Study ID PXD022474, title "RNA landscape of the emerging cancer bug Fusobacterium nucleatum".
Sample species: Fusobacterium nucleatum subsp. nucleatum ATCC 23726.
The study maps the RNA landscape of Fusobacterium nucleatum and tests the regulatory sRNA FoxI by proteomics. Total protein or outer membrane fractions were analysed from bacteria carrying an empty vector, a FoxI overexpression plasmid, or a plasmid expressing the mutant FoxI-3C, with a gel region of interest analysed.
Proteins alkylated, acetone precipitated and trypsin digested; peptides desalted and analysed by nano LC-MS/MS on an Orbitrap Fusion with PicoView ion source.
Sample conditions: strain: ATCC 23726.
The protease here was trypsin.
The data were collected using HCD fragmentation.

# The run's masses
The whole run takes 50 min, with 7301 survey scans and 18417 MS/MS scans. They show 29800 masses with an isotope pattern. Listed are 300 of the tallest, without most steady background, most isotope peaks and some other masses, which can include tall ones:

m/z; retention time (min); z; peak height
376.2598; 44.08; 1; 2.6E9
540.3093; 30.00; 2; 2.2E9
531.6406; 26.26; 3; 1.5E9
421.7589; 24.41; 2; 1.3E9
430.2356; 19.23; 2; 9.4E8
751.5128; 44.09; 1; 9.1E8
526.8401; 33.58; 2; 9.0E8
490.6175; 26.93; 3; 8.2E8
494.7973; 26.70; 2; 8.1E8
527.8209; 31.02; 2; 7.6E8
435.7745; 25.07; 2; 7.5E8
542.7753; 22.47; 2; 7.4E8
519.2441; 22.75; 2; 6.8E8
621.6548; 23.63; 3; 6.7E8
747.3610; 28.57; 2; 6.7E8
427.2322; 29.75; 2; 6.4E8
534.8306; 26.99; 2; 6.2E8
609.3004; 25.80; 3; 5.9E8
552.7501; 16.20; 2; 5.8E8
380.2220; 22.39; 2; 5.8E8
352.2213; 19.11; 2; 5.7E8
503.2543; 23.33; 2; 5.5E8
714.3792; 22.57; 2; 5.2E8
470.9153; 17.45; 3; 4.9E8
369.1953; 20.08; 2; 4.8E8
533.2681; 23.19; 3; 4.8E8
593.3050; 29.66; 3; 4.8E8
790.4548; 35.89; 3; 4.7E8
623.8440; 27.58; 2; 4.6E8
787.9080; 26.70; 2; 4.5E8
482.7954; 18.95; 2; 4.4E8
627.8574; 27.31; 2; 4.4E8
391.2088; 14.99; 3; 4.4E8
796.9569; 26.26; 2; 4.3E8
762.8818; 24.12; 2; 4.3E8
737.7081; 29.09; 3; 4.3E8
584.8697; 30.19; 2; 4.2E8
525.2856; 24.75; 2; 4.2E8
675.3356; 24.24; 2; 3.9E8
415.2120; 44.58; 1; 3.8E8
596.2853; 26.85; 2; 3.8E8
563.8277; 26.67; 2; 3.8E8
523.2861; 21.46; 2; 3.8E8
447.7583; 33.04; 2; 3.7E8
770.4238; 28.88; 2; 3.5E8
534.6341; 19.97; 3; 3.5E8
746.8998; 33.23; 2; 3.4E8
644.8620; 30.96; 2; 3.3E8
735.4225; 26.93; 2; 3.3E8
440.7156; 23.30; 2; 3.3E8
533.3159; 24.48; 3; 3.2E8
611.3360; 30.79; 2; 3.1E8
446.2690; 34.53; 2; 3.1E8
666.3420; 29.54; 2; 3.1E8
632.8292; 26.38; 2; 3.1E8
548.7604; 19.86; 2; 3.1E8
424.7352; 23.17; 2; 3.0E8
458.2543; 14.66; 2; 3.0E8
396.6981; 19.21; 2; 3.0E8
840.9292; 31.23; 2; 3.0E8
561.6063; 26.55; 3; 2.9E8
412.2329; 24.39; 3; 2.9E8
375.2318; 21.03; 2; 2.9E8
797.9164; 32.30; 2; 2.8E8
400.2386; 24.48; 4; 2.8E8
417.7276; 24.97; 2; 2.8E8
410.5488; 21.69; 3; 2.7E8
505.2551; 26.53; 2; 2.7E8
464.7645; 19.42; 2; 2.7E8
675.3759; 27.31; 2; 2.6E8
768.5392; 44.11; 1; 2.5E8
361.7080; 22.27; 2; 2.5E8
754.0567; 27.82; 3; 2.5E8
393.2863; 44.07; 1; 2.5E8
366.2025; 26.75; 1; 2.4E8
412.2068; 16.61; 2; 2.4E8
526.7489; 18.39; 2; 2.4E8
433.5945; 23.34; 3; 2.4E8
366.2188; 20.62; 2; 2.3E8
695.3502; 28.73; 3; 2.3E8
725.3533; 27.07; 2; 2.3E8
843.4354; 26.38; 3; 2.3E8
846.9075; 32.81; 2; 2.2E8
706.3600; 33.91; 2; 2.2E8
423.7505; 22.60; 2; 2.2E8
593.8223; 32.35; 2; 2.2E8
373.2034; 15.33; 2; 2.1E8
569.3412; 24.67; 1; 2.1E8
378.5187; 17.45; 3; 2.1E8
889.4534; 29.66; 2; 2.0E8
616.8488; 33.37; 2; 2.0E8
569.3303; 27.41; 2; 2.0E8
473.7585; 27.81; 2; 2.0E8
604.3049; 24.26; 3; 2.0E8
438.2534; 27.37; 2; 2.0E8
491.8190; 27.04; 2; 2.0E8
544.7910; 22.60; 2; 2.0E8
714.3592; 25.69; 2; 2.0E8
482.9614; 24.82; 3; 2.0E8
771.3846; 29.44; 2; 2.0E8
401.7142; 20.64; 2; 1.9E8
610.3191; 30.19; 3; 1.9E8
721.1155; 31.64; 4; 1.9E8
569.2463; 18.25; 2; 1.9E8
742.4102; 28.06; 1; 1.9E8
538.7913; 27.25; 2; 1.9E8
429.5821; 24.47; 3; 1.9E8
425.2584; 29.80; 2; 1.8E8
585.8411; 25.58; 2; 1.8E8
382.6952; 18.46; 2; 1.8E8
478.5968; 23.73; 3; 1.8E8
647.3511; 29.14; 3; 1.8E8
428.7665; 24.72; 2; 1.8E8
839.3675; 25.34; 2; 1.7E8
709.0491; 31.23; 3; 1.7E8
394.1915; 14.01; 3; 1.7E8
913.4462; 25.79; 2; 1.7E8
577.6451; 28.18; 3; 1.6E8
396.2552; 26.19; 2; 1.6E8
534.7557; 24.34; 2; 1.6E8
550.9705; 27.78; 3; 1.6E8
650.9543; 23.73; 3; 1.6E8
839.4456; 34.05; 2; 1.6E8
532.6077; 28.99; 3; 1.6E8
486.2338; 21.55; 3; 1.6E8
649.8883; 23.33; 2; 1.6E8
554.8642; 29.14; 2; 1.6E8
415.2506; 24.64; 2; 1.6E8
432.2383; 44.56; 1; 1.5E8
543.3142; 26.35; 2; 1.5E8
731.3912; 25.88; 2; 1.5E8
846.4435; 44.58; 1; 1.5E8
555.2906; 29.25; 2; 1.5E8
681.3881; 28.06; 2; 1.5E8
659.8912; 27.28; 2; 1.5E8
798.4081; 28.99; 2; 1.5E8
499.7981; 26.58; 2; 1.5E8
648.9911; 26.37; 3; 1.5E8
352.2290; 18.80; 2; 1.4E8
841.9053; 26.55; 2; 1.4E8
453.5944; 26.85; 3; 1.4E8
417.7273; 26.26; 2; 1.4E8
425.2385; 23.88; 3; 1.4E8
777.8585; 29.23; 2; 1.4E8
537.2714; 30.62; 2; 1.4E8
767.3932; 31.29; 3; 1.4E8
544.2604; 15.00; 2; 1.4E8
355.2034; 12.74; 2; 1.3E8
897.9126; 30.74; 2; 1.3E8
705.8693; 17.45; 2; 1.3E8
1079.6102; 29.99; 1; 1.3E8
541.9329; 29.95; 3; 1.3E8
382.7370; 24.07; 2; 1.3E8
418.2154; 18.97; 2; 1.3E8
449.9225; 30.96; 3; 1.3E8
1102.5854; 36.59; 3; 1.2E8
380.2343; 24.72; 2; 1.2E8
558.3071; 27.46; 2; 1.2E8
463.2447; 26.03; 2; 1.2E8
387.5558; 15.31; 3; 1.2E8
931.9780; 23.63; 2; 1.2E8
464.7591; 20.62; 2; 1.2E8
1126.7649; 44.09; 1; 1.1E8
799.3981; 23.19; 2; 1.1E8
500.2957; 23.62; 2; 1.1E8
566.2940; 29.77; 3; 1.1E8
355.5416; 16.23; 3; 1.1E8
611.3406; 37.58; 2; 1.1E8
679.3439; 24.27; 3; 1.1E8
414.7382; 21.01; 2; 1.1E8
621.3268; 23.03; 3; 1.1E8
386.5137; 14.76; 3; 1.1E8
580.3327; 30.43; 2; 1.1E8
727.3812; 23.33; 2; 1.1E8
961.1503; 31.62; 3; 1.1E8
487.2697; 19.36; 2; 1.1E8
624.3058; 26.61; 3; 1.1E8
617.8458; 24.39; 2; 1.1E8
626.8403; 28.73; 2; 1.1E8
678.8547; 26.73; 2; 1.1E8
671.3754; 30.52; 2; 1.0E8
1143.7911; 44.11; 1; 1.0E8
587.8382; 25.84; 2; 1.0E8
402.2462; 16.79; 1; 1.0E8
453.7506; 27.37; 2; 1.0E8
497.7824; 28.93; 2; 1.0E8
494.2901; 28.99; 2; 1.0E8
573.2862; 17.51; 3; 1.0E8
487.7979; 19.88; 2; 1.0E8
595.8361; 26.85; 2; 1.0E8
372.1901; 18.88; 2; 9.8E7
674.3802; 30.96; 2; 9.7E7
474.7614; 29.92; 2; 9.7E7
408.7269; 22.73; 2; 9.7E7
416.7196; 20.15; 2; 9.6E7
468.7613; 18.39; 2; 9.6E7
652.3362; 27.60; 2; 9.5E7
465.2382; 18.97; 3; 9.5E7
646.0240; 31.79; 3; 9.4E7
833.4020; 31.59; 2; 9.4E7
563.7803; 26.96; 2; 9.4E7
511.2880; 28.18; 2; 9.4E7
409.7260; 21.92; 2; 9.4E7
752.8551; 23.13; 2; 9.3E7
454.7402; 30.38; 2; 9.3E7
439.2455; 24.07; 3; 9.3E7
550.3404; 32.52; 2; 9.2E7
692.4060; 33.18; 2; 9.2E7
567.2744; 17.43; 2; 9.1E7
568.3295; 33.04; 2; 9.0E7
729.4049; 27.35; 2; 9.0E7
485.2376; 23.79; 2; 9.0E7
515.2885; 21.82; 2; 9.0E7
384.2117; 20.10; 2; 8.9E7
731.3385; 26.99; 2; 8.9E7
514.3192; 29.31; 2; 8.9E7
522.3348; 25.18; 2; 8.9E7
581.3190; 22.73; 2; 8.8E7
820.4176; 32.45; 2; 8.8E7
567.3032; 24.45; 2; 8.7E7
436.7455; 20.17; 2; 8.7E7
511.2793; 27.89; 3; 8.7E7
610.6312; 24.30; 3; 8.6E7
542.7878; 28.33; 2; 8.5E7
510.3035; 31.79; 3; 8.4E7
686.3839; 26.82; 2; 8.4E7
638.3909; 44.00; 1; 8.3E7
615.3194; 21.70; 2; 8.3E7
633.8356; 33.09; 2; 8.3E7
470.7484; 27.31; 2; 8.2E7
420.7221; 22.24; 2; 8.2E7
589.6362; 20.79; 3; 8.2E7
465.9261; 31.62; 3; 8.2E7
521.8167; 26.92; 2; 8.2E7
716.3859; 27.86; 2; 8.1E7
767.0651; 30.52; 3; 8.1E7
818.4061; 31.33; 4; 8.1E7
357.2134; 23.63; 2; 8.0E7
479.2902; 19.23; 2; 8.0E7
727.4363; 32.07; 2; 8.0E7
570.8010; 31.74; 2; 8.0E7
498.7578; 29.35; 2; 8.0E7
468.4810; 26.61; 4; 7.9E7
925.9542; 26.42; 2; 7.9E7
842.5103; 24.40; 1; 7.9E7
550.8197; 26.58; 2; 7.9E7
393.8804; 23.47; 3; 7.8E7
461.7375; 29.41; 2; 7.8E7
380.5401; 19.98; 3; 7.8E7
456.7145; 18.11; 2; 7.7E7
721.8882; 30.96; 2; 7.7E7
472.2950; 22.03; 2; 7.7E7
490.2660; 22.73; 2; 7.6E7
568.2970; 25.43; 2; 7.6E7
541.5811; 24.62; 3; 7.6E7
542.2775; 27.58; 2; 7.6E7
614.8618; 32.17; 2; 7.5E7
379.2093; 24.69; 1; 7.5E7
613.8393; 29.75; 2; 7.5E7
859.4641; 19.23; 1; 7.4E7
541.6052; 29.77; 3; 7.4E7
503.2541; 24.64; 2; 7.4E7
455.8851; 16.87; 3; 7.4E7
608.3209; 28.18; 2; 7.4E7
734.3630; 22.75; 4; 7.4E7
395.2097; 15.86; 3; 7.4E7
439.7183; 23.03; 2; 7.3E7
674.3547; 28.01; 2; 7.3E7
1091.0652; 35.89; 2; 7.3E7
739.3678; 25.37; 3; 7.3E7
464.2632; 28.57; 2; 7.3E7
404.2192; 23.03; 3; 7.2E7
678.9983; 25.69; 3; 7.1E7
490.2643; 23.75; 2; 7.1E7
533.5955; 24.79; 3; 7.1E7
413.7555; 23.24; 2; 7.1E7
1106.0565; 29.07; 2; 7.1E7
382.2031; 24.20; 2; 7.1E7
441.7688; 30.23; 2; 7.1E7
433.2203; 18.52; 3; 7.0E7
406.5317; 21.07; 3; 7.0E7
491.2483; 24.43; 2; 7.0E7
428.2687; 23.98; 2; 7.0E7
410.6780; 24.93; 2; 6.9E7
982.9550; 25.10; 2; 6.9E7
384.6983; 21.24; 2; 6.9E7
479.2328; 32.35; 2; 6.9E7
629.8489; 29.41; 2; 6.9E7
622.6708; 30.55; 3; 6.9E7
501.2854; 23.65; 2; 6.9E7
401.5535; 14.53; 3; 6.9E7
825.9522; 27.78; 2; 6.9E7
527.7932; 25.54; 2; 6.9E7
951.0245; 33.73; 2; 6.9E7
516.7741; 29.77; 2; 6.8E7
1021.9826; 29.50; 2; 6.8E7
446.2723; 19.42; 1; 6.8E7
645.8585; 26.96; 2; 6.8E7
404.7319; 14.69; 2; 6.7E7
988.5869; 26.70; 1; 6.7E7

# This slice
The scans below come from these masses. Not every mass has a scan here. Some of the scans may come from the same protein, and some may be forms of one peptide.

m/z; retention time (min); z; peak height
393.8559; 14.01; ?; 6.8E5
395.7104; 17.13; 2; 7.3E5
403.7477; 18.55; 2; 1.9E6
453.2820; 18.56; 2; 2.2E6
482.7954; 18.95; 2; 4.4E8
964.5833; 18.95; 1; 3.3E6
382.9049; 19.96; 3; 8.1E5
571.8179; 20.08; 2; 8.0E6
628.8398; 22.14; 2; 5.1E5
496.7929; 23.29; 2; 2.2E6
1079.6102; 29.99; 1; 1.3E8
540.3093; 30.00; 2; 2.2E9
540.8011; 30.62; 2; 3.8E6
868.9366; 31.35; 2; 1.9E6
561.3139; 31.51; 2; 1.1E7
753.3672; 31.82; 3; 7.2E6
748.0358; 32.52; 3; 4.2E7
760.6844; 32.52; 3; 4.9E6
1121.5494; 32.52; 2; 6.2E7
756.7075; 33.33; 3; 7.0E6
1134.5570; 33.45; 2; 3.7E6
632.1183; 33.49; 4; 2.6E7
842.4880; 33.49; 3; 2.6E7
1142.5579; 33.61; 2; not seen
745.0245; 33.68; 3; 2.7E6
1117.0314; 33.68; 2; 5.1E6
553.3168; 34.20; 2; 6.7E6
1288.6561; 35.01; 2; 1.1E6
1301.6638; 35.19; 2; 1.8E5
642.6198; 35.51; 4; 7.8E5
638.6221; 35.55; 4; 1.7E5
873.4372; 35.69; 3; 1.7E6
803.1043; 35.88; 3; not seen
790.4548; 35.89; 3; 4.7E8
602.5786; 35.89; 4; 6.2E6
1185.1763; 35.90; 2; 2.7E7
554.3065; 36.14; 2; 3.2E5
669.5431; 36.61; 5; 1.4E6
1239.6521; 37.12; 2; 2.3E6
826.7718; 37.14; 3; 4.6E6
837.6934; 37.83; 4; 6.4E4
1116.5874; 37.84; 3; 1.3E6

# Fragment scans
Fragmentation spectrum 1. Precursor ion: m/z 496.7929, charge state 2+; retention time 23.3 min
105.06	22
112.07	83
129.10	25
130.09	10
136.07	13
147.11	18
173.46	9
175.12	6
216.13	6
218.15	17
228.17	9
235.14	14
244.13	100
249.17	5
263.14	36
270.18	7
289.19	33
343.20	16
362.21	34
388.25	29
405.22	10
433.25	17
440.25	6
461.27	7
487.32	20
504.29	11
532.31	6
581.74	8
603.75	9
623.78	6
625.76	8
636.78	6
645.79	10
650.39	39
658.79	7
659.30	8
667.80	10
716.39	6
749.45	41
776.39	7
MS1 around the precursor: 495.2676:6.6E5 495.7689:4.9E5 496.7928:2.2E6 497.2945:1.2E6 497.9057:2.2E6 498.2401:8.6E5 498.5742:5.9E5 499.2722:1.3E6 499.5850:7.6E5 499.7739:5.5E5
Sequence: SK(+27.99)VYVVAAK (high, 85%); other (very low, 15%)
Source protein: Acetyl-CoA C-acetyltransferase (atoB, D5RE94)
What each peak is:
129.10: y(1)-H2O
130.09: y(1)-NH3
136.07: imm. Y
147.11: y(1)
216.13: a(2)
218.15: y(2)
235.14: int(VY-CO)
244.13: b(2)
263.14: int(VY)
270.18: int(VVA)
289.19: y(3)
343.20: b(3)
362.21: int(VYV)
388.25: y(4)
461.27: int(VYVV)
487.32: y(5)
650.39: y(6)
749.45: y(7)

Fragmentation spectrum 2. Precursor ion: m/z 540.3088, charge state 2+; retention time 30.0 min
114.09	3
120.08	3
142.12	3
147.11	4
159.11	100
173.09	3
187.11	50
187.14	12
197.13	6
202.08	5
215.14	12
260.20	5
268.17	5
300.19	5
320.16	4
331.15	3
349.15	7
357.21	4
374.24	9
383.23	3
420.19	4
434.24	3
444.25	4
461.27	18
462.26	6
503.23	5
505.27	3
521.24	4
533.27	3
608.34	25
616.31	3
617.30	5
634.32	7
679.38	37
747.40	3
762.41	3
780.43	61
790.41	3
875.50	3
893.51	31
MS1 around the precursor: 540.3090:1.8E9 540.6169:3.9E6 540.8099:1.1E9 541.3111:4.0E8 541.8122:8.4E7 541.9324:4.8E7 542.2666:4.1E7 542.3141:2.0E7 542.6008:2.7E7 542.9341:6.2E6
Sequence: SVITAFSNIK (very high, 99%)
Source protein: Acetyl-CoA C-acetyltransferase (atoB, D5RE94)
What each peak is:
120.08: imm. F
147.11: y(1)
159.11: a(2)
173.09: int(TA)
187.11: b(2)
187.14: int(IT-CO)
197.13: int(IT-H2O)
202.08: int(SN)
215.14: int(IT)
260.20: y(2)
300.19: b(3)
320.16: int(TAF)
349.15: int(FSN)
357.21: y(3)-NH3
374.24: y(3)
383.23: b(4)-H2O
420.19: int(AFSN)
444.25: y(4)-NH3
461.27: y(4)
608.34: y(5)
679.38: y(6)
762.41: y(7)-H2O
780.43: y(7)
875.50: y(8)-H2O
893.51: y(8)

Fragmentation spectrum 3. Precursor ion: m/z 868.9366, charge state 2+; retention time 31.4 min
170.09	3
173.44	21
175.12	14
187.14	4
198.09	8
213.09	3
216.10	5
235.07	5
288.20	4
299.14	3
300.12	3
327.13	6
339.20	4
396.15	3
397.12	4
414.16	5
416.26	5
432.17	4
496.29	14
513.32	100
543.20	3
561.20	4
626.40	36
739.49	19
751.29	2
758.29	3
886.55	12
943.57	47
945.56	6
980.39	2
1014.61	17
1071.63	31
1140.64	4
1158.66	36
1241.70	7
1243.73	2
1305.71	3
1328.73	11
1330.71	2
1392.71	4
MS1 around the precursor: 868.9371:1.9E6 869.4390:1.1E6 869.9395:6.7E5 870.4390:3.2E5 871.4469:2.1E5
Sequence: GGTESM(+15.99)SGAGFILPGAIR (very high, 99%)
Source protein: Acetyl-CoA C-acetyltransferase (atoB, D5RE94)
What each peak is:
175.12: y(1)
198.09: b(3)-H2O
216.10: b(3)
235.07: int(SM(+15.99))
288.20: y(2)
327.13: b(4)-H2O
339.20: int(LPGA)
414.16: b(5)-H2O
416.26: y(4)
432.17: b(5)
496.29: y(5)-NH3
513.32: y(5)
561.20: b(6)-H2O
626.40: y(6)
739.49: y(7)
886.55: y(8)
943.57: y(9)
980.39: b(11)-H2O
1014.61: y(10)
1071.63: y(11)
1140.64: y(12)-H2O
1158.66: y(12)
1241.70: y(13)-CH4SO
1305.71: y(13)
1328.73: y(14)-CH4SO
1392.71: y(14)

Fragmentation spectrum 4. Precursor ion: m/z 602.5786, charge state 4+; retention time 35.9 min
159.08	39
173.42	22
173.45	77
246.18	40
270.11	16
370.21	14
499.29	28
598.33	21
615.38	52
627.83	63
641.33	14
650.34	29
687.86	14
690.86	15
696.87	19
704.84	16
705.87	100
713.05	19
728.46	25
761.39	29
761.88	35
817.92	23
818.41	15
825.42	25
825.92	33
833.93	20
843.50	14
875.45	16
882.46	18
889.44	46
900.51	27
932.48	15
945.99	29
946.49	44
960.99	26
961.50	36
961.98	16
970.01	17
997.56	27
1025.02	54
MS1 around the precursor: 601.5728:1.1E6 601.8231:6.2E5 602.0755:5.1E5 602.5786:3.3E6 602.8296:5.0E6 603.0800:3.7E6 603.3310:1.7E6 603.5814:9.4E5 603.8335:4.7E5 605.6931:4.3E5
Sequence: not identified

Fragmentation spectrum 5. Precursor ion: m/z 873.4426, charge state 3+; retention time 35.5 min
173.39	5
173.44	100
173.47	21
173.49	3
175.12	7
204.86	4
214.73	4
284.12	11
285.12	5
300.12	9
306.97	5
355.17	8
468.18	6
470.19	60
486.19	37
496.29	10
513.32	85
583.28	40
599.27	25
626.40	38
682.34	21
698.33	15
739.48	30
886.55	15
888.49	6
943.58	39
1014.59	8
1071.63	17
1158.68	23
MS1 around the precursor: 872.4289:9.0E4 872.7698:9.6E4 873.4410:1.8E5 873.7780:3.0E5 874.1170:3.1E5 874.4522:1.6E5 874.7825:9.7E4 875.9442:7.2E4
Against scan 3, the neutral mass is about 881.45 Da heavier. Shared peaks include scan 3's y(5), y(6), y(7), y(8), y(9), y(10), y(11) and y(12).
Sequence: (+42.01)-AGEADLVIAGGTESM(+15.99)SGAGFILPGAIR (moderate, 80%); other (very low, 20%)
Source protein: Acetyl-CoA C-acetyltransferase (atoB, D5RE94), if the peptide is right
What each peak is:
175.12: y(1)
300.12: b(3)
468.18: b(5)-H2O
486.19: b(5)
496.29: y(5)-NH3
513.32: y(5)
599.27: b(6)
626.40: y(6)
698.33: b(7)
739.48: y(7)
886.55: y(8)
943.58: y(9)
1014.59: y(10)
1071.63: y(11)
1158.68: y(12)

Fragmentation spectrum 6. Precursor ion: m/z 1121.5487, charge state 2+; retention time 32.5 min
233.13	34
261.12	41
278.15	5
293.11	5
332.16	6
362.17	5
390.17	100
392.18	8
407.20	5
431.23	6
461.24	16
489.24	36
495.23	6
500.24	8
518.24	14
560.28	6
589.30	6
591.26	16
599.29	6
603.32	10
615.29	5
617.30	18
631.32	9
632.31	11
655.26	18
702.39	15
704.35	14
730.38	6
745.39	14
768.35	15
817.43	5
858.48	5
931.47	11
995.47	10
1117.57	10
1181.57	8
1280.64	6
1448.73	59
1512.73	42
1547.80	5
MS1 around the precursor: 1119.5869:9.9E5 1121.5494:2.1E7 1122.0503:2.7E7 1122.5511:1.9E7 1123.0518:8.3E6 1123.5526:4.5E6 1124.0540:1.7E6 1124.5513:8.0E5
Sequence: AGIPYEVPAYSVNIIC(+57.02)GSGM(+15.99)K (high, 90%)
Source protein: Acetyl-CoA C-acetyltransferase (atoB, D5RE94)
What each peak is:
431.23: y(5)-CH4SO
495.23: y(5)
591.26: y(6)-CH4SO
603.32: a(6)
631.32: b(6)
655.26: y(6)
702.39: a(7)
704.35: y(7)-CH4SO
730.38: b(7)
768.35: y(7)
817.43: y(8)-CH4SO
931.47: y(9)-CH4SO
995.47: y(9)
1117.57: y(11)-CH4SO
1181.57: y(11)
1280.64: y(12)-CH4SO
1448.73: y(14)-CH4SO
1512.73: y(14)
1547.80: y(15)-CH4SO

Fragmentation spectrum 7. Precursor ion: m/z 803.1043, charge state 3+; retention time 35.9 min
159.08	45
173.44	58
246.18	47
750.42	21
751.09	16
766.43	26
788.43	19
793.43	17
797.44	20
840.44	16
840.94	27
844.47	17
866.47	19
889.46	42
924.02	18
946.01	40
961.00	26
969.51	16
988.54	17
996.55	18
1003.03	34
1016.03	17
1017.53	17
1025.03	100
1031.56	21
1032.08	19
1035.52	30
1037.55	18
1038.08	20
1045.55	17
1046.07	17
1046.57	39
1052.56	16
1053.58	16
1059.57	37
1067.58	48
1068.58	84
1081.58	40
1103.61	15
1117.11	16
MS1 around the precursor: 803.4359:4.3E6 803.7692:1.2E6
Sequence: SAIGSFLGTLSPLKPGDLGAQIVK with a potassium ion in place of a proton (+37.956 Da) (unlocalised) (low, 40%); other (low, 60%)
Source protein: Acetyl-CoA C-acetyltransferase (atoB, D5RE94), if the peptide is right
What each peak is:
159.08: b(2)
246.18: y(2)
750.42: y(22)+++
797.44: precursor-NH3+++
840.44: b(17)++
840.94: b(17)++ isotope
866.47: y(17)++
961.00: b(20)++
996.55: y(19)++
1016.03: b(21)-H2O++
1017.53: y(10)-H2O
1025.03: b(21)++
1031.56: y(20)-NH3++
1035.52: y(10)
1059.57: y(21)-H2O++
1068.58: y(21)++
1081.58: b(22)++

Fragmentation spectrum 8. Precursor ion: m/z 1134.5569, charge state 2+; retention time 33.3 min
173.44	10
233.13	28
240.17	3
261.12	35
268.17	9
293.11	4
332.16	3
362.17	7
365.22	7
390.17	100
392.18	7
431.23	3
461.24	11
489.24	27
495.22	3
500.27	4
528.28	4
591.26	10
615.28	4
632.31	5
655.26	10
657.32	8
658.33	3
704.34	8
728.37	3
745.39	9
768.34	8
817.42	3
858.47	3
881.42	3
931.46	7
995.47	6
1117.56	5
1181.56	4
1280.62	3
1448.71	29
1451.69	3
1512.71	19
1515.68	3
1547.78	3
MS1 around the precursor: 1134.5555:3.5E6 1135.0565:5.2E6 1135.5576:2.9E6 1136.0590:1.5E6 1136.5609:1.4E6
Against scan 6, this peptide measures about 26.02 Da heavier. The peaks in common include scan 6's y(5), y(6), y(7), y(9), y(11) and y(14). Moved by the same mass: scan 6's b(6) to 657.32.
Sequence: (+26.02)-AGIPYEVPAYSVNIIC(+57.02)GSGM(+15.99)K (high, 85%); other (very low, 15%)
Source protein: Acetyl-CoA C-acetyltransferase (atoB, D5RE94)
What each peak is:
240.17: a(3)
268.17: b(3)
365.22: b(4)
431.23: y(5)-CH4SO
495.22: y(5)
528.28: b(5)
591.26: y(6)-CH4SO
655.26: y(6)
657.32: b(6)
704.34: y(7)-CH4SO
768.34: y(7)
817.42: y(8)-CH4SO
881.42: y(8)
931.46: y(9)-CH4SO
995.47: y(9)
1181.56: y(11)
1512.71: y(14)

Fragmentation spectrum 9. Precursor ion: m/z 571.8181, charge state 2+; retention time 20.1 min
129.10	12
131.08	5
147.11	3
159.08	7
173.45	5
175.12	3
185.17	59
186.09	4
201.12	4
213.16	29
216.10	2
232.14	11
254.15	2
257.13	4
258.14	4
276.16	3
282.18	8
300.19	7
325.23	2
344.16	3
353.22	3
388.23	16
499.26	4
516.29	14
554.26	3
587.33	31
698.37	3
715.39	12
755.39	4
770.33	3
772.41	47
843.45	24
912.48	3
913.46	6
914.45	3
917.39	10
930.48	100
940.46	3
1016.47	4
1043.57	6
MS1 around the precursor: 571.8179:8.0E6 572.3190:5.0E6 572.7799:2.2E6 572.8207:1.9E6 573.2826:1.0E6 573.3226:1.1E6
Sequence: VLSAGQAQGVGR (very high, 99%)
Source protein: Acetyl-CoA C-acetyltransferase (atoB, D5RE94)
What each peak is:
131.08: int(SA-CO)
159.08: int(SA)
175.12: y(1)
185.17: a(2)
186.09: int(GQ)
201.12: int(LS)
213.16: b(2)
216.10: int(SAG)
232.14: y(2)
257.13: int(AGQ)
282.18: b(3)-H2O
300.19: b(3)
344.16: int(SAGQ)
353.22: b(4)-H2O
388.23: y(4)
499.26: y(5)-NH3
516.29: y(5)
587.33: y(6)
698.37: y(7)-NH3
715.39: y(7)
755.39: y(8)-NH3
772.41: y(8)
843.45: y(9)
912.48: y(10)-H2O
930.48: y(10)
1043.57: y(11)

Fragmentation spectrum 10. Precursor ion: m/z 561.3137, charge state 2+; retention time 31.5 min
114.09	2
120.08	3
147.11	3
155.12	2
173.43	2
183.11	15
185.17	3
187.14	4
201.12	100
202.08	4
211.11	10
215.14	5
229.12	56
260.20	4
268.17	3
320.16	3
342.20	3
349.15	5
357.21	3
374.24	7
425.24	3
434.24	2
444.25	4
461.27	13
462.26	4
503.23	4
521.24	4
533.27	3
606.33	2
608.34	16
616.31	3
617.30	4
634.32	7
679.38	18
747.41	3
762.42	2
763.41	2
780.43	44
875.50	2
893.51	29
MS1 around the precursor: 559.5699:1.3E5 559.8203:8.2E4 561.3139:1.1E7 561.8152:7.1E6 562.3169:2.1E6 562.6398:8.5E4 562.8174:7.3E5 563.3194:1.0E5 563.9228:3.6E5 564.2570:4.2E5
Against scan 2, the neutral mass is about 42.01 Da heavier. Shared peaks include scan 2's y(1), y(2), y(3), y(4), y(5), y(6), y(7) and y(8). Moved by the same mass: that scan's b(2) to 229.12, b(3) to 342.20.
Sequence: (+42.01)-SVITAFSNIK (high, 85%); other (very low, 15%)
Source protein: Acetyl-CoA C-acetyltransferase (atoB, D5RE94)
What each peak is:
120.08: imm. F
147.11: y(1)
187.14: int(IT-CO)
201.12: a(2)
202.08: int(SN)
211.11: b(2)-H2O
215.14: int(IT)
229.12: b(2)
260.20: y(2)
320.16: int(TAF)
342.20: b(3)
349.15: int(FSN)
357.21: y(3)-NH3
374.24: y(3)
425.24: b(4)-H2O
444.25: y(4)-NH3
461.27: y(4)
608.34: y(5)
679.38: y(6)
762.42: y(7)-H2O
763.41: y(7)-NH3
780.43: y(7)
875.50: y(8)-H2O
893.51: y(8)

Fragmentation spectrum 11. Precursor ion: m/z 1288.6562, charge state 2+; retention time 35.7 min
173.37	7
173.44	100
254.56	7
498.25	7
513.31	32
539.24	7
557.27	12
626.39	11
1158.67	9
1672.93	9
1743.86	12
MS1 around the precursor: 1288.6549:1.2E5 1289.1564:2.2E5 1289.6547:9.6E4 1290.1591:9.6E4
Compared with scan 3, the neutral mass is about 839.44 Da heavier. The peaks in common include that scan's y(5), y(6) and y(12).
Sequence: AGEAN(+0.98)LVIAGGTESM(+15.99)SGAGFILPGAIR (low, 60%); other (low, 40%)
Source protein: a variant or close relative of Acetyl-CoA C-acetyltransferase (atoB, D5RE94), if the peptide is right
What each peak is:
513.31: y(5)
539.24: b(6)-H2O
626.39: y(6)
1158.67: y(12)

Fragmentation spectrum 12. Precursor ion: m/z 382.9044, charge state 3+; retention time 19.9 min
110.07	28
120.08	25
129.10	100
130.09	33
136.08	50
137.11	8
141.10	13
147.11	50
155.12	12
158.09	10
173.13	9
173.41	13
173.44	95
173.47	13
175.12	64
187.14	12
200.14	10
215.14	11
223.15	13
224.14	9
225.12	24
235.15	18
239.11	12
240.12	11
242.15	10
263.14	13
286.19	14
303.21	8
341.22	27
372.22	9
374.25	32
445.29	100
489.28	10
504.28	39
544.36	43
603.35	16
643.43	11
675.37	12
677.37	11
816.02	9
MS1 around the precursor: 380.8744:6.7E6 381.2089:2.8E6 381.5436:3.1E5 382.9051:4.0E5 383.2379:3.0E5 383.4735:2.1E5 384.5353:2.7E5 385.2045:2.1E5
Sequence: (+26.02)-SKVYVVAAKR (high, 85%); other (very low, 15%)
Source protein: Acetyl-CoA C-acetyltransferase (atoB, D5RE94)
What each peak is:
136.08: imm. Y
158.09: y(1)-NH3
175.12: y(1)
200.14: int(AK)
223.15: y(4)++
224.14: b(2)-H2O
225.12: b(2)-NH3
235.15: int(VY-CO)
242.15: b(2)
263.14: int(VY)
286.19: y(2)-NH3
303.21: y(2)
341.22: b(3)
374.25: y(3)
445.29: y(4)
504.28: b(4)
544.36: y(5)
603.35: b(5)
643.43: y(6)

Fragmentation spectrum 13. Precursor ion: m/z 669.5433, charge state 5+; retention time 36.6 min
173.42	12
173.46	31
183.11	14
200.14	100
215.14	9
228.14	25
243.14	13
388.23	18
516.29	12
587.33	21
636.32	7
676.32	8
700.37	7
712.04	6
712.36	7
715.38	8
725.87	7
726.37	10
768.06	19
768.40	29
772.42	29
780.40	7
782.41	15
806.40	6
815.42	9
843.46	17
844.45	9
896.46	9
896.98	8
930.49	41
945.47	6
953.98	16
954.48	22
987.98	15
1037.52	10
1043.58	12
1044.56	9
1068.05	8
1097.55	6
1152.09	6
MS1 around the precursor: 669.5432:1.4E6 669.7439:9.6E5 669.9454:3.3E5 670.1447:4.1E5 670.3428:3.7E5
Sequence: unknown

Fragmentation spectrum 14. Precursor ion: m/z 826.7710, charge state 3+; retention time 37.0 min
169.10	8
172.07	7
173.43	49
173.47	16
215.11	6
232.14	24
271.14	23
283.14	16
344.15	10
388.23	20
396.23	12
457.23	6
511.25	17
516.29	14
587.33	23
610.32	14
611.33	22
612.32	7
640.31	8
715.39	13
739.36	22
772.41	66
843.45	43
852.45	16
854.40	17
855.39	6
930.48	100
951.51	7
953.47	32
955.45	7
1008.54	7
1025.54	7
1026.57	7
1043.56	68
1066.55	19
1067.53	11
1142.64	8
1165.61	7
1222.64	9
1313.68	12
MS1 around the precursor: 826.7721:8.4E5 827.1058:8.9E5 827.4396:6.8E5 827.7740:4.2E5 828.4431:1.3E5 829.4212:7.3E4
Against scan 9, the neutral mass is about 1335.67 Da heavier. Shared peaks include that scan's y(4), y(5), y(6), y(7), y(8), y(9), y(10) and y(11).
Sequence: VDPANIDEVIVGNVLSAGQAQGVGR (very high, 99%)
Source protein: Acetyl-CoA C-acetyltransferase (atoB, D5RE94)
What each peak is:
169.10: int(PA)
172.07: int(GN)
215.11: b(2)
232.14: y(2)
271.14: int(VGN)
283.14: int(PAN)
344.15: int(DEV)
388.23: y(4)
396.23: int(PANI)
457.23: y(10)-NH3++
511.25: int(PANID)
516.29: y(5)
587.33: y(6)
610.32: b(6)
715.39: y(7)
772.41: y(8)
843.45: y(9)
854.40: b(8)
930.48: y(10)
953.47: b(9)
1025.54: y(11)-H2O
1043.56: y(11)
1066.55: b(10)
1142.64: y(12)
1165.61: b(11)
1222.64: b(12)
1313.68: y(14)

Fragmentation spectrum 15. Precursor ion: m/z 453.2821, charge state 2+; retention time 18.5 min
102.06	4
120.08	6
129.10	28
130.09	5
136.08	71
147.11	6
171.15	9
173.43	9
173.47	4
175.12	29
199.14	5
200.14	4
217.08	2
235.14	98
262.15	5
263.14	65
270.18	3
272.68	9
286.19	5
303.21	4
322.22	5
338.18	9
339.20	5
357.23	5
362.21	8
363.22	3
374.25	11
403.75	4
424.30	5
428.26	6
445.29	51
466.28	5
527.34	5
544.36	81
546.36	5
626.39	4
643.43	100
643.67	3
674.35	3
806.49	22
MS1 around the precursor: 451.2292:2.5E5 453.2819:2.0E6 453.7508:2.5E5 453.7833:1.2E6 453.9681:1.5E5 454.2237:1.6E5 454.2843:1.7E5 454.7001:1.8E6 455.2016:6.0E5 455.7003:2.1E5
Relative to scan 12, this peptide measures about 241.14 Da lighter. The peaks in common include scan 12's y(1), y(2), y(3), y(4), y(5) and y(6). Moved by the same mass: scan 12's b(4) to 263.14 (b(2) here), b(5) to 362.21 (b(3) here).
Sequence: VYVVAAKR (very high, 99%)
Source protein: Acetyl-CoA C-acetyltransferase (atoB, D5RE94)
What each peak is:
136.08: imm. Y
171.15: int(VV-CO)
175.12: y(1)
199.14: int(VV)
200.14: int(AK)
235.14: a(2)
263.14: b(2)
270.18: int(VVA)
272.68: y(5)++
286.19: y(2)-NH3
303.21: y(2)
322.22: y(6)++
357.23: y(3)-NH3
362.21: b(3)
374.25: y(3)
403.75: y(7)++
428.26: y(4)-NH3
445.29: y(4)
544.36: y(5)
626.39: y(6)-NH3
643.43: y(6)
806.49: y(7)

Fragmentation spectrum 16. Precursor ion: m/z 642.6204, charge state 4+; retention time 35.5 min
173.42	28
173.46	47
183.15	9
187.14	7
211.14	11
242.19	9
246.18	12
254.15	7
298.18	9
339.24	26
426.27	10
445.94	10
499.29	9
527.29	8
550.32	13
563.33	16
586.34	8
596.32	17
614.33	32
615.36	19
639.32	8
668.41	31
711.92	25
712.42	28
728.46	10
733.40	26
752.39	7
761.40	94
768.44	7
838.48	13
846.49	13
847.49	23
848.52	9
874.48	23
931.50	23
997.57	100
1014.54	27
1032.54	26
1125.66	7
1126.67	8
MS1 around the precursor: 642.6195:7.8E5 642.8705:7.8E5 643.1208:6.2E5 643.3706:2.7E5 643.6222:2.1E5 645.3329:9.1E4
Sequence: (+42.01)-RSAIGSFLGTLSPLKPGDLGAQIVK (low, 50%); other (low, 50%)
Source protein: Acetyl-CoA C-acetyltransferase (atoB, D5RE94), if the peptide is right
What each peak is:
183.15: int(PL-CO)
211.14: int(PL)
242.19: int(LK)
246.18: y(2)
298.18: int(LSP)
339.24: int(PLK)
426.27: int(SPLK)
445.94: y(13)+++
499.29: y(10)++
527.29: b(5)
563.33: y(11)++
596.32: b(6)-H2O
614.33: b(6)
668.41: y(13)++
711.92: y(14)++
712.42: y(14)++ isotope
728.46: y(7)
733.40: a(7)
761.40: b(7)
838.48: y(17)-H2O++
846.49: a(8)
847.49: y(17)++
874.48: b(8)
931.50: b(9)
997.57: y(10)
1014.54: b(10)-H2O
1032.54: b(10)
1125.66: y(11)
1126.67: y(11) isotope

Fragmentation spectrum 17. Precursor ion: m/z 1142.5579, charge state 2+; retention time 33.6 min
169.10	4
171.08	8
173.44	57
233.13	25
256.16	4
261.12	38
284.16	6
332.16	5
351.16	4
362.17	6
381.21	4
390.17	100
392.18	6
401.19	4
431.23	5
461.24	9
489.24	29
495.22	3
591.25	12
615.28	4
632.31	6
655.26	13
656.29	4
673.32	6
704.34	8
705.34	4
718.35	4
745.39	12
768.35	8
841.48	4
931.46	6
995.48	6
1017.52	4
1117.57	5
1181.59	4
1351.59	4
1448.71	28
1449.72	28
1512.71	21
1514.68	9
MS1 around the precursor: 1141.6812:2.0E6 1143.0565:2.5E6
Compared with scan 6, this peptide measures about 42.02 Da heavier. Shared peaks include that scan's y(6), y(7), y(9), y(11) and y(14).
Sequence: (+42.01)-AGIPYEVPAYSVNIIC(+57.02)GSGM(+15.99)K (moderate, 80%); other (very low, 20%)
Source protein: Acetyl-CoA C-acetyltransferase (atoB, D5RE94), if the peptide is right
What each peak is:
171.08: b(2)
256.16: a(3)
284.16: b(3)
381.21: b(4)
431.23: y(5)-CH4SO
495.22: y(5)
591.25: y(6)-CH4SO
655.26: y(6)
673.32: b(6)
704.34: y(7)-CH4SO
768.35: y(7)
931.46: y(9)-CH4SO
995.48: y(9)
1117.57: y(11)-CH4SO
1181.59: y(11)
1512.71: y(14)

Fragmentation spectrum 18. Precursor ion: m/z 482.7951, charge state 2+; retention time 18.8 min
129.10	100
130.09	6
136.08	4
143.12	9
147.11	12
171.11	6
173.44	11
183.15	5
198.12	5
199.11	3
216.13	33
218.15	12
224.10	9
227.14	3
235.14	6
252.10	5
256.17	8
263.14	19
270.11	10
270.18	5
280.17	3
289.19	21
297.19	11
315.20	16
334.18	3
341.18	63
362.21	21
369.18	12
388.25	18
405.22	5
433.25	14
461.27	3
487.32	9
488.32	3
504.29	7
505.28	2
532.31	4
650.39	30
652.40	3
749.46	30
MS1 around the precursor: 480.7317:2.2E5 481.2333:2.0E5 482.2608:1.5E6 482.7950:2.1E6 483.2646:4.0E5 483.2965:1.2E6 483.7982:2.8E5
Relative to scan 1, this peptide measures about 28.00 Da lighter. The peaks in common include that scan's y(1), y(2), y(3), y(4), y(5), y(6) and y(7). Moved by the same mass: scan 1's b(2) to 216.13, b(3) to 315.20.
Sequence: SKVYVVAAK (very high, 99%)
Source protein: Acetyl-CoA C-acetyltransferase (atoB, D5RE94)
What each peak is:
129.10: y(1)-H2O
130.09: y(1)-NH3
136.08: imm. Y
147.11: y(1)
198.12: b(2)-H2O
199.11: b(2)-NH3
216.13: b(2)
218.15: y(2)
270.18: int(VVA)
280.17: b(5)-H2O++
289.19: y(3)
297.19: b(3)-H2O
315.20: b(3)
362.21: int(VYV)
388.25: y(4)
433.25: int(YVVA)
487.32: y(5)
650.39: y(6)
749.46: y(7)

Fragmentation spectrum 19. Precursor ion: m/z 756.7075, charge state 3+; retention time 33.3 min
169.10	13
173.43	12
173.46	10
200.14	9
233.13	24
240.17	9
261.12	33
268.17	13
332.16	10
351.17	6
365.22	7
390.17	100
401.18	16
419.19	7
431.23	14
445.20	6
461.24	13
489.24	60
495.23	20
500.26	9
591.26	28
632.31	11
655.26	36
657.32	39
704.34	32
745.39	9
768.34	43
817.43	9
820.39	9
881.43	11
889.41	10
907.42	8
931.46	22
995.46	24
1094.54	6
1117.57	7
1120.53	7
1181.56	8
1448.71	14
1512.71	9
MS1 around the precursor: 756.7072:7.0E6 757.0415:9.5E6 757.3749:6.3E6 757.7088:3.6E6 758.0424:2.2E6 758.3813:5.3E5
Same neutral mass as scan 8, in a different charge state and at about the same time. Shared peaks include that scan's b(6), y(5), y(6), y(7), y(8), y(9), y(11) and y(14).
Sequence: (+26.02)-AGIPYEVPAYSVNIIC(+57.02)GSGM(+15.99)K (high, 90%)
Source protein: Acetyl-CoA C-acetyltransferase (atoB, D5RE94)
What each peak is:
240.17: a(3)
268.17: b(3)
332.16: int(PAY)
351.17: y(3)
365.22: b(4)
390.17: int(PYE)
419.19: int(PAYS)
431.23: y(5)-CH4SO
489.24: y(9)-H2O++
495.23: y(5)
591.26: y(6)-CH4SO
632.31: int(PAYSVN)
655.26: y(6)
657.32: b(6)
704.34: y(7)-CH4SO
768.34: y(7)
817.43: y(8)-CH4SO
881.43: y(8)
931.46: y(9)-CH4SO
995.46: y(9)
1094.54: y(10)
1117.57: y(11)-CH4SO
1181.56: y(11)
1512.71: y(14)

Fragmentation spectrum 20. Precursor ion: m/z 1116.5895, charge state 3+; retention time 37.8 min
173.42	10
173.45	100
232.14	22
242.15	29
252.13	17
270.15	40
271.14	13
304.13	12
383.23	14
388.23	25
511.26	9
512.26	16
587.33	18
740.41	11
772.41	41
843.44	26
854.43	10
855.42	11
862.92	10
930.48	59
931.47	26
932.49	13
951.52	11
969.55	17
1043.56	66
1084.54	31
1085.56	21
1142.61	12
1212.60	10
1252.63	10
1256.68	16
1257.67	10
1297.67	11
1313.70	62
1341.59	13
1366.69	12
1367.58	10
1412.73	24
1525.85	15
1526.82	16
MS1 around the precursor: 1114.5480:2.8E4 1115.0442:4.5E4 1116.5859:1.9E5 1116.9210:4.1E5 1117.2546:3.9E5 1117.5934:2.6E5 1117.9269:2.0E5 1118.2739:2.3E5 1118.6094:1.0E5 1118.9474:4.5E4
Relative to scan 14, this peptide measures about 869.46 Da heavier. Shared peaks include that scan's y(4), y(6), y(8), y(9), y(10), y(11), y(12) and y(14). Moved by the same mass: that scan's b(2) to 1084.54 (b(9) here).
Sequence: (+42.01)-NILEETKVDPANIDEVIVGNVLSAGQAQGVGR (high, 90%)
Source protein: Acetyl-CoA C-acetyltransferase (atoB, D5RE94)
What each peak is:
232.14: y(2)
242.15: a(2)
252.13: b(2)-H2O
270.15: b(2)
383.23: b(3)
388.23: y(4)
512.26: b(4)
587.33: y(6)
772.41: y(8)
843.44: y(9)
930.48: y(10)
951.52: b(8)-H2O
1043.56: y(11)
1084.54: b(9)
1142.61: y(12)
1252.63: b(11)
1256.68: y(13)
1313.70: y(14)
1366.69: b(12)
1525.85: y(16)

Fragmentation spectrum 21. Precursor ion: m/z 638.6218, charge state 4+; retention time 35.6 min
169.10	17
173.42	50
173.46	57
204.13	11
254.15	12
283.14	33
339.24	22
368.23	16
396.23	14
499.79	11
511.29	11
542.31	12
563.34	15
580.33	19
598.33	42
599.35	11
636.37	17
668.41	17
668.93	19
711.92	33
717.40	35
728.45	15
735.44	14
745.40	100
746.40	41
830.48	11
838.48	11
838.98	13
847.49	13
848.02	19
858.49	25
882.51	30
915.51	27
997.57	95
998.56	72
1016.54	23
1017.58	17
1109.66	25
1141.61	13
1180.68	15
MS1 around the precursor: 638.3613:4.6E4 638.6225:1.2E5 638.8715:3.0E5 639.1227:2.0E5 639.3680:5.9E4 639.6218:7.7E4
Sequence: unknown

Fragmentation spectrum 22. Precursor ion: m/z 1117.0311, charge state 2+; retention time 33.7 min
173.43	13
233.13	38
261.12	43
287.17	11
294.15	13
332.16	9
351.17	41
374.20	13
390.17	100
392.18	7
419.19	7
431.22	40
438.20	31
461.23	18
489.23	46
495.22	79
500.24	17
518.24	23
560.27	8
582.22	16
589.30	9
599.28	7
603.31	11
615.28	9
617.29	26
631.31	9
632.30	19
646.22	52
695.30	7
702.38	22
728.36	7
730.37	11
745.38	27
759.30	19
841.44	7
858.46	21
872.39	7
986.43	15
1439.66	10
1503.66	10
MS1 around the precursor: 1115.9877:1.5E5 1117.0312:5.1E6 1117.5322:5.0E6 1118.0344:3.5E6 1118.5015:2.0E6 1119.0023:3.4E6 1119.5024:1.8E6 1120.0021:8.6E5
Relative to scan 6, the neutral mass is about 9.04 Da lighter. Recurring here: that scan's b(6), b(7) and y(5). Shifted by that mass: that scan's y(6) to 646.22, y(7) to 759.30, y(9) to 986.43.
Sequence: AGIPYEVPAYSVNIIC(+47.98)GSGM(+15.99)K (high, 90%)
Source protein: Acetyl-CoA C-acetyltransferase (atoB, D5RE94)
What each peak is:
287.17: y(3)-CH4SO
294.15: y(2)
332.16: int(PAY)
351.17: y(3)
374.20: y(4)-CH4SO
390.17: int(PYE)
392.18: int(YEV)
419.19: int(PAYS)
431.22: y(5)-CH4SO
438.20: y(4)
489.23: int(PYEV)
495.22: y(5)
582.22: y(6)-CH4SO
603.31: a(6)
631.31: b(6)
632.30: int(PAYSVN)
646.22: y(6)
695.30: y(13)-NH3++
702.38: a(7)
730.37: b(7)
759.30: y(7)
872.39: y(8)
986.43: y(9)

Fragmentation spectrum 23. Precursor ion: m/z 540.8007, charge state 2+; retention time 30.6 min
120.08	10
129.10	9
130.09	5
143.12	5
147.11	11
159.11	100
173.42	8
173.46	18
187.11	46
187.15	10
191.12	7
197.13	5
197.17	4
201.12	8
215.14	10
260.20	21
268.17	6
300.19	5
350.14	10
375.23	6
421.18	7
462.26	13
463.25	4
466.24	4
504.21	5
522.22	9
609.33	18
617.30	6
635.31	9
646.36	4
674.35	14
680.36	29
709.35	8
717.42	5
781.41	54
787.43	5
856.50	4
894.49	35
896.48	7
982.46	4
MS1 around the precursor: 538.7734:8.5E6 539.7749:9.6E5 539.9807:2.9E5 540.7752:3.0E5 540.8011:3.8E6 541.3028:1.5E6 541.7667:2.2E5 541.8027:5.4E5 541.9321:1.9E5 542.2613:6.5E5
Compared with scan 2, this peptide measures about 0.98 Da heavier. The peaks in common include that scan's b(2), b(3), y(1) and y(2). Shifted by that mass: that scan's y(3) to 375.23, y(4) to 462.26, y(5) to 609.33, y(6) to 680.36, y(7) to 781.41.
Sequence: SVITAFSN(+0.98)IK (very high, 99%)
Source protein: Acetyl-CoA C-acetyltransferase (atoB, D5RE94)
What each peak is:
120.08: imm. F
129.10: y(1)-H2O
130.09: y(1)-NH3
147.11: y(1)
159.11: a(2)
187.11: b(2)
187.15: int(IT-CO)
197.13: int(IT-H2O)
215.14: int(IT)
260.20: y(2)
300.19: b(3)
350.14: int(FSN(+0.98))
375.23: y(3)
421.18: int(AFSN(+0.98))
462.26: y(4)
609.33: y(5)
680.36: y(6)
781.41: y(7)
894.49: y(8)

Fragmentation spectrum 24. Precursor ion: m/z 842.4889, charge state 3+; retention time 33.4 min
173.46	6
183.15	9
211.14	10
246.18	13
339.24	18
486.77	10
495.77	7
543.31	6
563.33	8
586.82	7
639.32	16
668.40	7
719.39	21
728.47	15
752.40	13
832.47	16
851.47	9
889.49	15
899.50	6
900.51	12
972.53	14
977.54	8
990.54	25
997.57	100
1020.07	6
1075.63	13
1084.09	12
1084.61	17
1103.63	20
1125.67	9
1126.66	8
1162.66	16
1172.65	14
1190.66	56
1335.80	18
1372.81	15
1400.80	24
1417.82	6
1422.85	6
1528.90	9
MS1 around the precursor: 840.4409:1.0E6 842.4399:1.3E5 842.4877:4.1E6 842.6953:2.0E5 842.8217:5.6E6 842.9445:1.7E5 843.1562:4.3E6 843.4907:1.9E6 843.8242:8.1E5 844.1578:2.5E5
Sequence: RSAIGSFLGTLSPLKPGDLGAQIVK (very high, 99%)
Source protein: Acetyl-CoA C-acetyltransferase (atoB, D5RE94)
What each peak is:
246.18: y(2)
339.24: int(PLK)
486.77: b(10)-H2O++
495.77: b(10)++
543.31: b(11)-H2O++
563.33: y(11)++
586.82: b(12)-H2O++
668.40: y(13)++
719.39: b(7)
728.47: y(7)
832.47: b(8)
889.49: b(9)
899.50: b(18)++
900.51: y(9)
972.53: b(10)-H2O
990.54: b(10)
997.57: y(10)
1020.07: b(21)++
1075.63: a(11)
1084.09: b(22)++
1103.63: b(11)
1125.67: y(11)
1162.66: a(12)
1172.65: b(12)-H2O
1190.66: b(12)
1335.80: y(13)
1372.81: a(14)
1400.80: b(14)
1422.85: y(14)
1528.90: b(15)

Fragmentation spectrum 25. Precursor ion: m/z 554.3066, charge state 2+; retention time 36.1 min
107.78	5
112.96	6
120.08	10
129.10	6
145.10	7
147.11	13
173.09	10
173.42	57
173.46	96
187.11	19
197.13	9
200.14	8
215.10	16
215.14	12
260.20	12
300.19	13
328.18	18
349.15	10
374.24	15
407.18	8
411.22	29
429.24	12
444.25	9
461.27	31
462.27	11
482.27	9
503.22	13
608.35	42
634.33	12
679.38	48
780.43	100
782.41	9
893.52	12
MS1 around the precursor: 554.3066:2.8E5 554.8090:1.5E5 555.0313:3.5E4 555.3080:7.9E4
Relative to scan 2, the neutral mass is about 28.00 Da heavier. Shared peaks include scan 2's y(1), y(2), y(3), y(4), y(5), y(6), y(7) and y(8). Moved by the same mass: that scan's b(2) to 215.10, b(3) to 328.18.
Sequence: (+27.99)-SVITAFSNIK (high, 85%); other (very low, 15%)
Source protein: Acetyl-CoA C-acetyltransferase (atoB, D5RE94)
What each peak is:
120.08: imm. F
145.10: int(TA-CO)
147.11: y(1)
173.09: int(TA)
187.11: a(2)
197.13: int(IT-H2O)
215.10: b(2)
215.14: int(IT)
260.20: y(2)
300.19: a(3)
328.18: b(3)
349.15: int(FSN)
374.24: y(3)
411.22: b(4)-H2O
429.24: b(4)
444.25: y(4)-NH3
461.27: y(4)
482.27: b(5)-H2O
608.35: y(5)
679.38: y(6)
780.43: y(7)
893.52: y(8)

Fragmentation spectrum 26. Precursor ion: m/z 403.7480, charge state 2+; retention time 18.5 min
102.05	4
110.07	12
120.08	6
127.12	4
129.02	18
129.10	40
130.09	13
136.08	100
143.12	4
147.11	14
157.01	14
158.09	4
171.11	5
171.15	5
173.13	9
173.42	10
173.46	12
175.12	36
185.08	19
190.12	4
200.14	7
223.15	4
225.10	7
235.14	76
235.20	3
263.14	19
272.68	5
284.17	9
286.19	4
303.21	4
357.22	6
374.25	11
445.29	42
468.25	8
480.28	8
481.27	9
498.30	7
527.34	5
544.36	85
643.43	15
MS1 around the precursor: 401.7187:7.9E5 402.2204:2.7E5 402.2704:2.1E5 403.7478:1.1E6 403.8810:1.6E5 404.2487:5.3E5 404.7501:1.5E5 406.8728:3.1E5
Relative to scan 15, the neutral mass is about 99.07 Da lighter. The two peak together, so the shorter may have broken off the longer in the ion source. Shared peaks include that scan's y(1), y(2), y(3), y(4), y(5), y(5)++ and y(6). Moved by the same mass: scan 15's b(3) to 263.14 (b(2) here).
Sequence: YVVAAKR (very high, 99%)
Source protein: Acetyl-CoA C-acetyltransferase (atoB, D5RE94)
What each peak is:
136.08: imm. Y
143.12: int(VA-CO)
158.09: y(1)-NH3
171.11: int(VA)
175.12: y(1)
200.14: int(AK)
223.15: y(4)++
235.14: a(2)
263.14: b(2)
272.68: y(5)++
303.21: y(2)
357.22: y(3)-NH3
374.25: y(3)
445.29: y(4)
527.34: y(5)-NH3
544.36: y(5)
643.43: y(6)

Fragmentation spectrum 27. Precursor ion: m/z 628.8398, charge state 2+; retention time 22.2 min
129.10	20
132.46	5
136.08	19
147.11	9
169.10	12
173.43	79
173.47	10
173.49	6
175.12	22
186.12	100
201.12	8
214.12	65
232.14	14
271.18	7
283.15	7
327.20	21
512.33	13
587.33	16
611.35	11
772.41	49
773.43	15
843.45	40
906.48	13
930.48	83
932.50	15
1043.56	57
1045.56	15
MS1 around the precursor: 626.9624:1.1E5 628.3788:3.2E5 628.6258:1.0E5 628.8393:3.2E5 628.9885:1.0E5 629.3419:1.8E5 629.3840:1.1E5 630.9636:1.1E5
Relative to scan 9, this peptide measures about 114.04 Da heavier. The peaks in common include that scan's y(1), y(2), y(6), y(8), y(9), y(10) and y(11). Moved by the same mass: scan 9's b(2) to 327.20 (b(3) here).
Sequence: NVLSAGQAQGVGR (very high, 99%)
Source protein: Acetyl-CoA C-acetyltransferase (atoB, D5RE94)
What each peak is:
175.12: y(1)
186.12: a(2)
201.12: int(LS)
214.12: b(2)
232.14: y(2)
327.20: b(3)
587.33: y(6)
772.41: y(8)
843.45: y(9)
930.48: y(10)
1043.56: y(11)

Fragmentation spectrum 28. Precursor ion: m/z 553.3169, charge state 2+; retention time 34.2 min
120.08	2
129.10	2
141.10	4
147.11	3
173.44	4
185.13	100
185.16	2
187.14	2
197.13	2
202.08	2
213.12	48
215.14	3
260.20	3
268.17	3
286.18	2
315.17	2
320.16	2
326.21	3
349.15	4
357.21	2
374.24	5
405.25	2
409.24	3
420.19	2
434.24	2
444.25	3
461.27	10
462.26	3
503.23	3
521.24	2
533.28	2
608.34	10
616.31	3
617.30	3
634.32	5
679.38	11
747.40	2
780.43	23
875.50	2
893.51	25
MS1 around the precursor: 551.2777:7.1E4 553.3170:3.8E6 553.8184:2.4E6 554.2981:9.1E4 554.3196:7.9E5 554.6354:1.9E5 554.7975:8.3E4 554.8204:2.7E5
Against scan 2, the neutral mass is about 26.02 Da heavier. Recurring here: scan 2's y(1), y(2), y(3), y(4), y(5), y(6), y(7) and y(8). Shifted by that mass: scan 2's b(2) to 213.12, b(3) to 326.21.
Sequence: (+26.02)-SVITAFSNIK (moderate, 80%); other (very low, 20%)
Source protein: Acetyl-CoA C-acetyltransferase (atoB, D5RE94), if the peptide is right
What each peak is:
120.08: imm. F
129.10: y(1)-H2O
147.11: y(1)
185.13: a(2)
197.13: int(IT-H2O)
202.08: int(SN)
213.12: b(2)
215.14: int(IT)
260.20: y(2)
268.17: int(ITA-H2O)
286.18: int(ITA)
315.17: int(SNI)
320.16: int(TAF)
326.21: b(3)
349.15: int(FSN)
357.21: y(3)-NH3
374.24: y(3)
409.24: b(4)-H2O
420.19: int(AFSN)
444.25: y(4)-NH3
461.27: y(4)
608.34: y(5)
679.38: y(6)
780.43: y(7)
875.50: y(8)-H2O
893.51: y(8)

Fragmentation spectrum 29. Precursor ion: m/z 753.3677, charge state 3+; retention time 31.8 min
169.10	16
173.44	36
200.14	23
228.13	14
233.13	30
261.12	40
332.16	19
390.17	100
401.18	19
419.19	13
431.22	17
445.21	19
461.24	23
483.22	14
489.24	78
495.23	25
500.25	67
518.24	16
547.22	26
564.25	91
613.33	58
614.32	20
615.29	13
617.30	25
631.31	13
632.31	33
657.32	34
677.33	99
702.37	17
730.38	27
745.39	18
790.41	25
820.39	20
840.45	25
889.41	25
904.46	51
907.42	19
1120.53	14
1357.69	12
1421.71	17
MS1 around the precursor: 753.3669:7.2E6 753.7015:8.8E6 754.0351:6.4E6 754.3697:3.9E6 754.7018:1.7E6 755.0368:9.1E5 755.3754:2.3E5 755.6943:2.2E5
Sequence: not identified

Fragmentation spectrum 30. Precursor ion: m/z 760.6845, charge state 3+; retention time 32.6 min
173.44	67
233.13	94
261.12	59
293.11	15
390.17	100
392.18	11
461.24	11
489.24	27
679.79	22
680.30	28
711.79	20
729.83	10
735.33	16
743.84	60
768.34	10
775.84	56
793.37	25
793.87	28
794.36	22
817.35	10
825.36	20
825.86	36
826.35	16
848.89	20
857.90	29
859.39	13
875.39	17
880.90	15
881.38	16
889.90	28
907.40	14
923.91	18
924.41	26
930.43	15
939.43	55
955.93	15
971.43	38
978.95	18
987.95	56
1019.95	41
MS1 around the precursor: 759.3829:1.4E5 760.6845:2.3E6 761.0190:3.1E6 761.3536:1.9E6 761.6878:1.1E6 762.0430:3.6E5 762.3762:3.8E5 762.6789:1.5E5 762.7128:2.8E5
Sequence: no reliable match

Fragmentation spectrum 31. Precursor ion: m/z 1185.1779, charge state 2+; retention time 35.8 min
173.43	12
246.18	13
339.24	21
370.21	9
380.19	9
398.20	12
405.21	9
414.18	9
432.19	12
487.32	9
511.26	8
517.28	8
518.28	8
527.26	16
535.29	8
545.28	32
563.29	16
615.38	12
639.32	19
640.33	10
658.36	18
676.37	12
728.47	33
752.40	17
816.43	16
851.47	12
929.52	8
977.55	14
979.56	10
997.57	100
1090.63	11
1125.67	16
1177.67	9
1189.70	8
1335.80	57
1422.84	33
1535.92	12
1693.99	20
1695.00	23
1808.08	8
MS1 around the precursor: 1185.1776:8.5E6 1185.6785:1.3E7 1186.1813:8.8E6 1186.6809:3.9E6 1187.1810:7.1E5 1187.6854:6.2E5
Compared with scan 24, this peptide measures about 156.10 Da lighter. Recurring here: that scan's y(2), y(7), y(10), y(11), y(13) and y(14). Moved by the same mass: that scan's b(7) to 563.29 (b(6) here), b(8) to 676.37 (b(7) here).
Sequence: SAIGSFLGTLSPLKPGDLGAQIVK (very high, 99%)
Source protein: Acetyl-CoA C-acetyltransferase (atoB, D5RE94)
What each peak is:
246.18: y(2)
339.24: int(PLK)
370.21: int(LGAQ)
398.20: b(5)-H2O
405.21: int(IGSF)
487.32: y(4)
535.29: a(6)
545.28: b(6)-H2O
563.29: b(6)
615.38: y(6)
658.36: b(7)-H2O
676.37: b(7)
728.47: y(7)
816.43: b(9)-H2O
929.52: b(10)-H2O
977.55: y(19)++
979.56: y(10)-H2O
997.57: y(10)
1125.67: y(11)
1335.80: y(13)
1422.84: y(14)
1535.92: y(15)
1693.99: y(17)
1695.00: y(17) isotope

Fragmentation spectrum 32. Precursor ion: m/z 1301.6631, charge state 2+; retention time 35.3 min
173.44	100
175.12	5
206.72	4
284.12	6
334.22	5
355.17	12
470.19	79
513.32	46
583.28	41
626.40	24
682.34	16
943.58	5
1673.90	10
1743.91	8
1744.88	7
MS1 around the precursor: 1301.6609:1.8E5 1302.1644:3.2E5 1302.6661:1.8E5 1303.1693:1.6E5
Sequence: (+26.02)-AGEADLVIAGGTESM(+15.99)SGAGFILPGAIR (low, 40%); other (low, 60%)
Source protein: Acetyl-CoA C-acetyltransferase (atoB, D5RE94), if the peptide is right
What each peak is:
175.12: y(1)
284.12: b(3)
355.17: b(4)
470.19: b(5)
513.32: y(5)
583.28: b(6)
626.40: y(6)
682.34: b(7)
943.58: y(9)
1743.91: y(19)-CH4SO

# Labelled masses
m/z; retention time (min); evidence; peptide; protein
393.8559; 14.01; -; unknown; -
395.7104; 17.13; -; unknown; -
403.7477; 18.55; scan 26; YVVAAKR; atoB
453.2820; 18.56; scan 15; VYVVAAKR; atoB
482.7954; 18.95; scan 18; SKVYVVAAK; atoB
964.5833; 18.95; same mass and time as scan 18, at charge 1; SKVYVVAAK; atoB
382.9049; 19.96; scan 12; (+26.02)-SKVYVVAAKR; atoB
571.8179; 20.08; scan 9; VLSAGQAQGVGR; atoB
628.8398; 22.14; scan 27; NVLSAGQAQGVGR; atoB
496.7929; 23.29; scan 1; SK(+27.99)VYVVAAK; atoB
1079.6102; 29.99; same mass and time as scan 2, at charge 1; SVITAFSNIK; atoB
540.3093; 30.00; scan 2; SVITAFSNIK; atoB
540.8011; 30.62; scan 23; SVITAFSN(+0.98)IK; atoB
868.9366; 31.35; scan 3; GGTESM(+15.99)SGAGFILPGAIR; atoB
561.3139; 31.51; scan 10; (+42.01)-SVITAFSNIK; atoB
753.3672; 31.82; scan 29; unknown; -
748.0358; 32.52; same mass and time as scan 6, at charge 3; AGIPYEVPAYSVNIIC(+57.02)GSGM(+15.99)K; atoB
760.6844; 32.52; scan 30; unknown; -
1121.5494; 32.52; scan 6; AGIPYEVPAYSVNIIC(+57.02)GSGM(+15.99)K; atoB
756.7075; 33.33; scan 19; (+26.02)-AGIPYEVPAYSVNIIC(+57.02)GSGM(+15.99)K; atoB
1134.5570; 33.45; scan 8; (+26.02)-AGIPYEVPAYSVNIIC(+57.02)GSGM(+15.99)K; atoB
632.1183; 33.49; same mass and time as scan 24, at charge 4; RSAIGSFLGTLSPLKPGDLGAQIVK; atoB
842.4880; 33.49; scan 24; RSAIGSFLGTLSPLKPGDLGAQIVK; atoB
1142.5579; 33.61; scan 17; (+42.01)-AGIPYEVPAYSVNIIC(+57.02)GSGM(+15.99)K (uncertain); atoB, if the peptide is right
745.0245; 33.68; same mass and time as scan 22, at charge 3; AGIPYEVPAYSVNIIC(+47.98)GSGM(+15.99)K; atoB
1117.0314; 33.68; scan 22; AGIPYEVPAYSVNIIC(+47.98)GSGM(+15.99)K; atoB
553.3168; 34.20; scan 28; (+26.02)-SVITAFSNIK (uncertain); atoB, if the peptide is right
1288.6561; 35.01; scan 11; AGEAN(+0.98)LVIAGGTESM(+15.99)SGAGFILPGAIR (uncertain); a variant or close relative of atoB, if the peptide is right
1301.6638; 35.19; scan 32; (+26.02)-AGEADLVIAGGTESM(+15.99)SGAGFILPGAIR (only a guess); atoB, if the peptide is right
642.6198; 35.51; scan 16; (+42.01)-RSAIGSFLGTLSPLKPGDLGAQIVK (uncertain); atoB, if the peptide is right
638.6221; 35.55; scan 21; unknown; -
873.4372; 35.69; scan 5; (+42.01)-AGEADLVIAGGTESM(+15.99)SGAGFILPGAIR (uncertain); atoB, if the peptide is right
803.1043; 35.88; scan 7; SAIGSFLGTLSPLKPGDLGAQIVK plus a potassium ion in place of a proton (+37.956 Da), site not determined (only a guess); atoB, if the peptide is right
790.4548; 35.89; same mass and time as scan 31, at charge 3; SAIGSFLGTLSPLKPGDLGAQIVK; atoB
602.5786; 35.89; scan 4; unknown; -
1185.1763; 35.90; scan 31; SAIGSFLGTLSPLKPGDLGAQIVK; atoB
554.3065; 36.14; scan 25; (+27.99)-SVITAFSNIK; atoB
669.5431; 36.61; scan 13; unknown; -
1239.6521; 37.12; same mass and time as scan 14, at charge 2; VDPANIDEVIVGNVLSAGQAQGVGR; atoB
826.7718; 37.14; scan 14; VDPANIDEVIVGNVLSAGQAQGVGR; atoB
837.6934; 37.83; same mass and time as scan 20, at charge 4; (+42.01)-NILEETKVDPANIDEVIVGNVLSAGQAQGVGR; atoB
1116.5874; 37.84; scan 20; (+42.01)-NILEETKVDPANIDEVIVGNVLSAGQAQGVGR; atoB

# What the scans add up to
- Scans 1, 2, 3, 6, 8, 9, 10, 12, 14, 15, 18, 19, 20, 22, 23, 24, 25, 26, 27 and 31: 13 peptides of Acetyl-CoA C-acetyltransferase (atoB, D5RE94). These scans cover residues 2-67, 73-103 and 113-130 of its 402 residues. Scans 5, 7, 11, 16, 17, 28 and 32 may belong here too.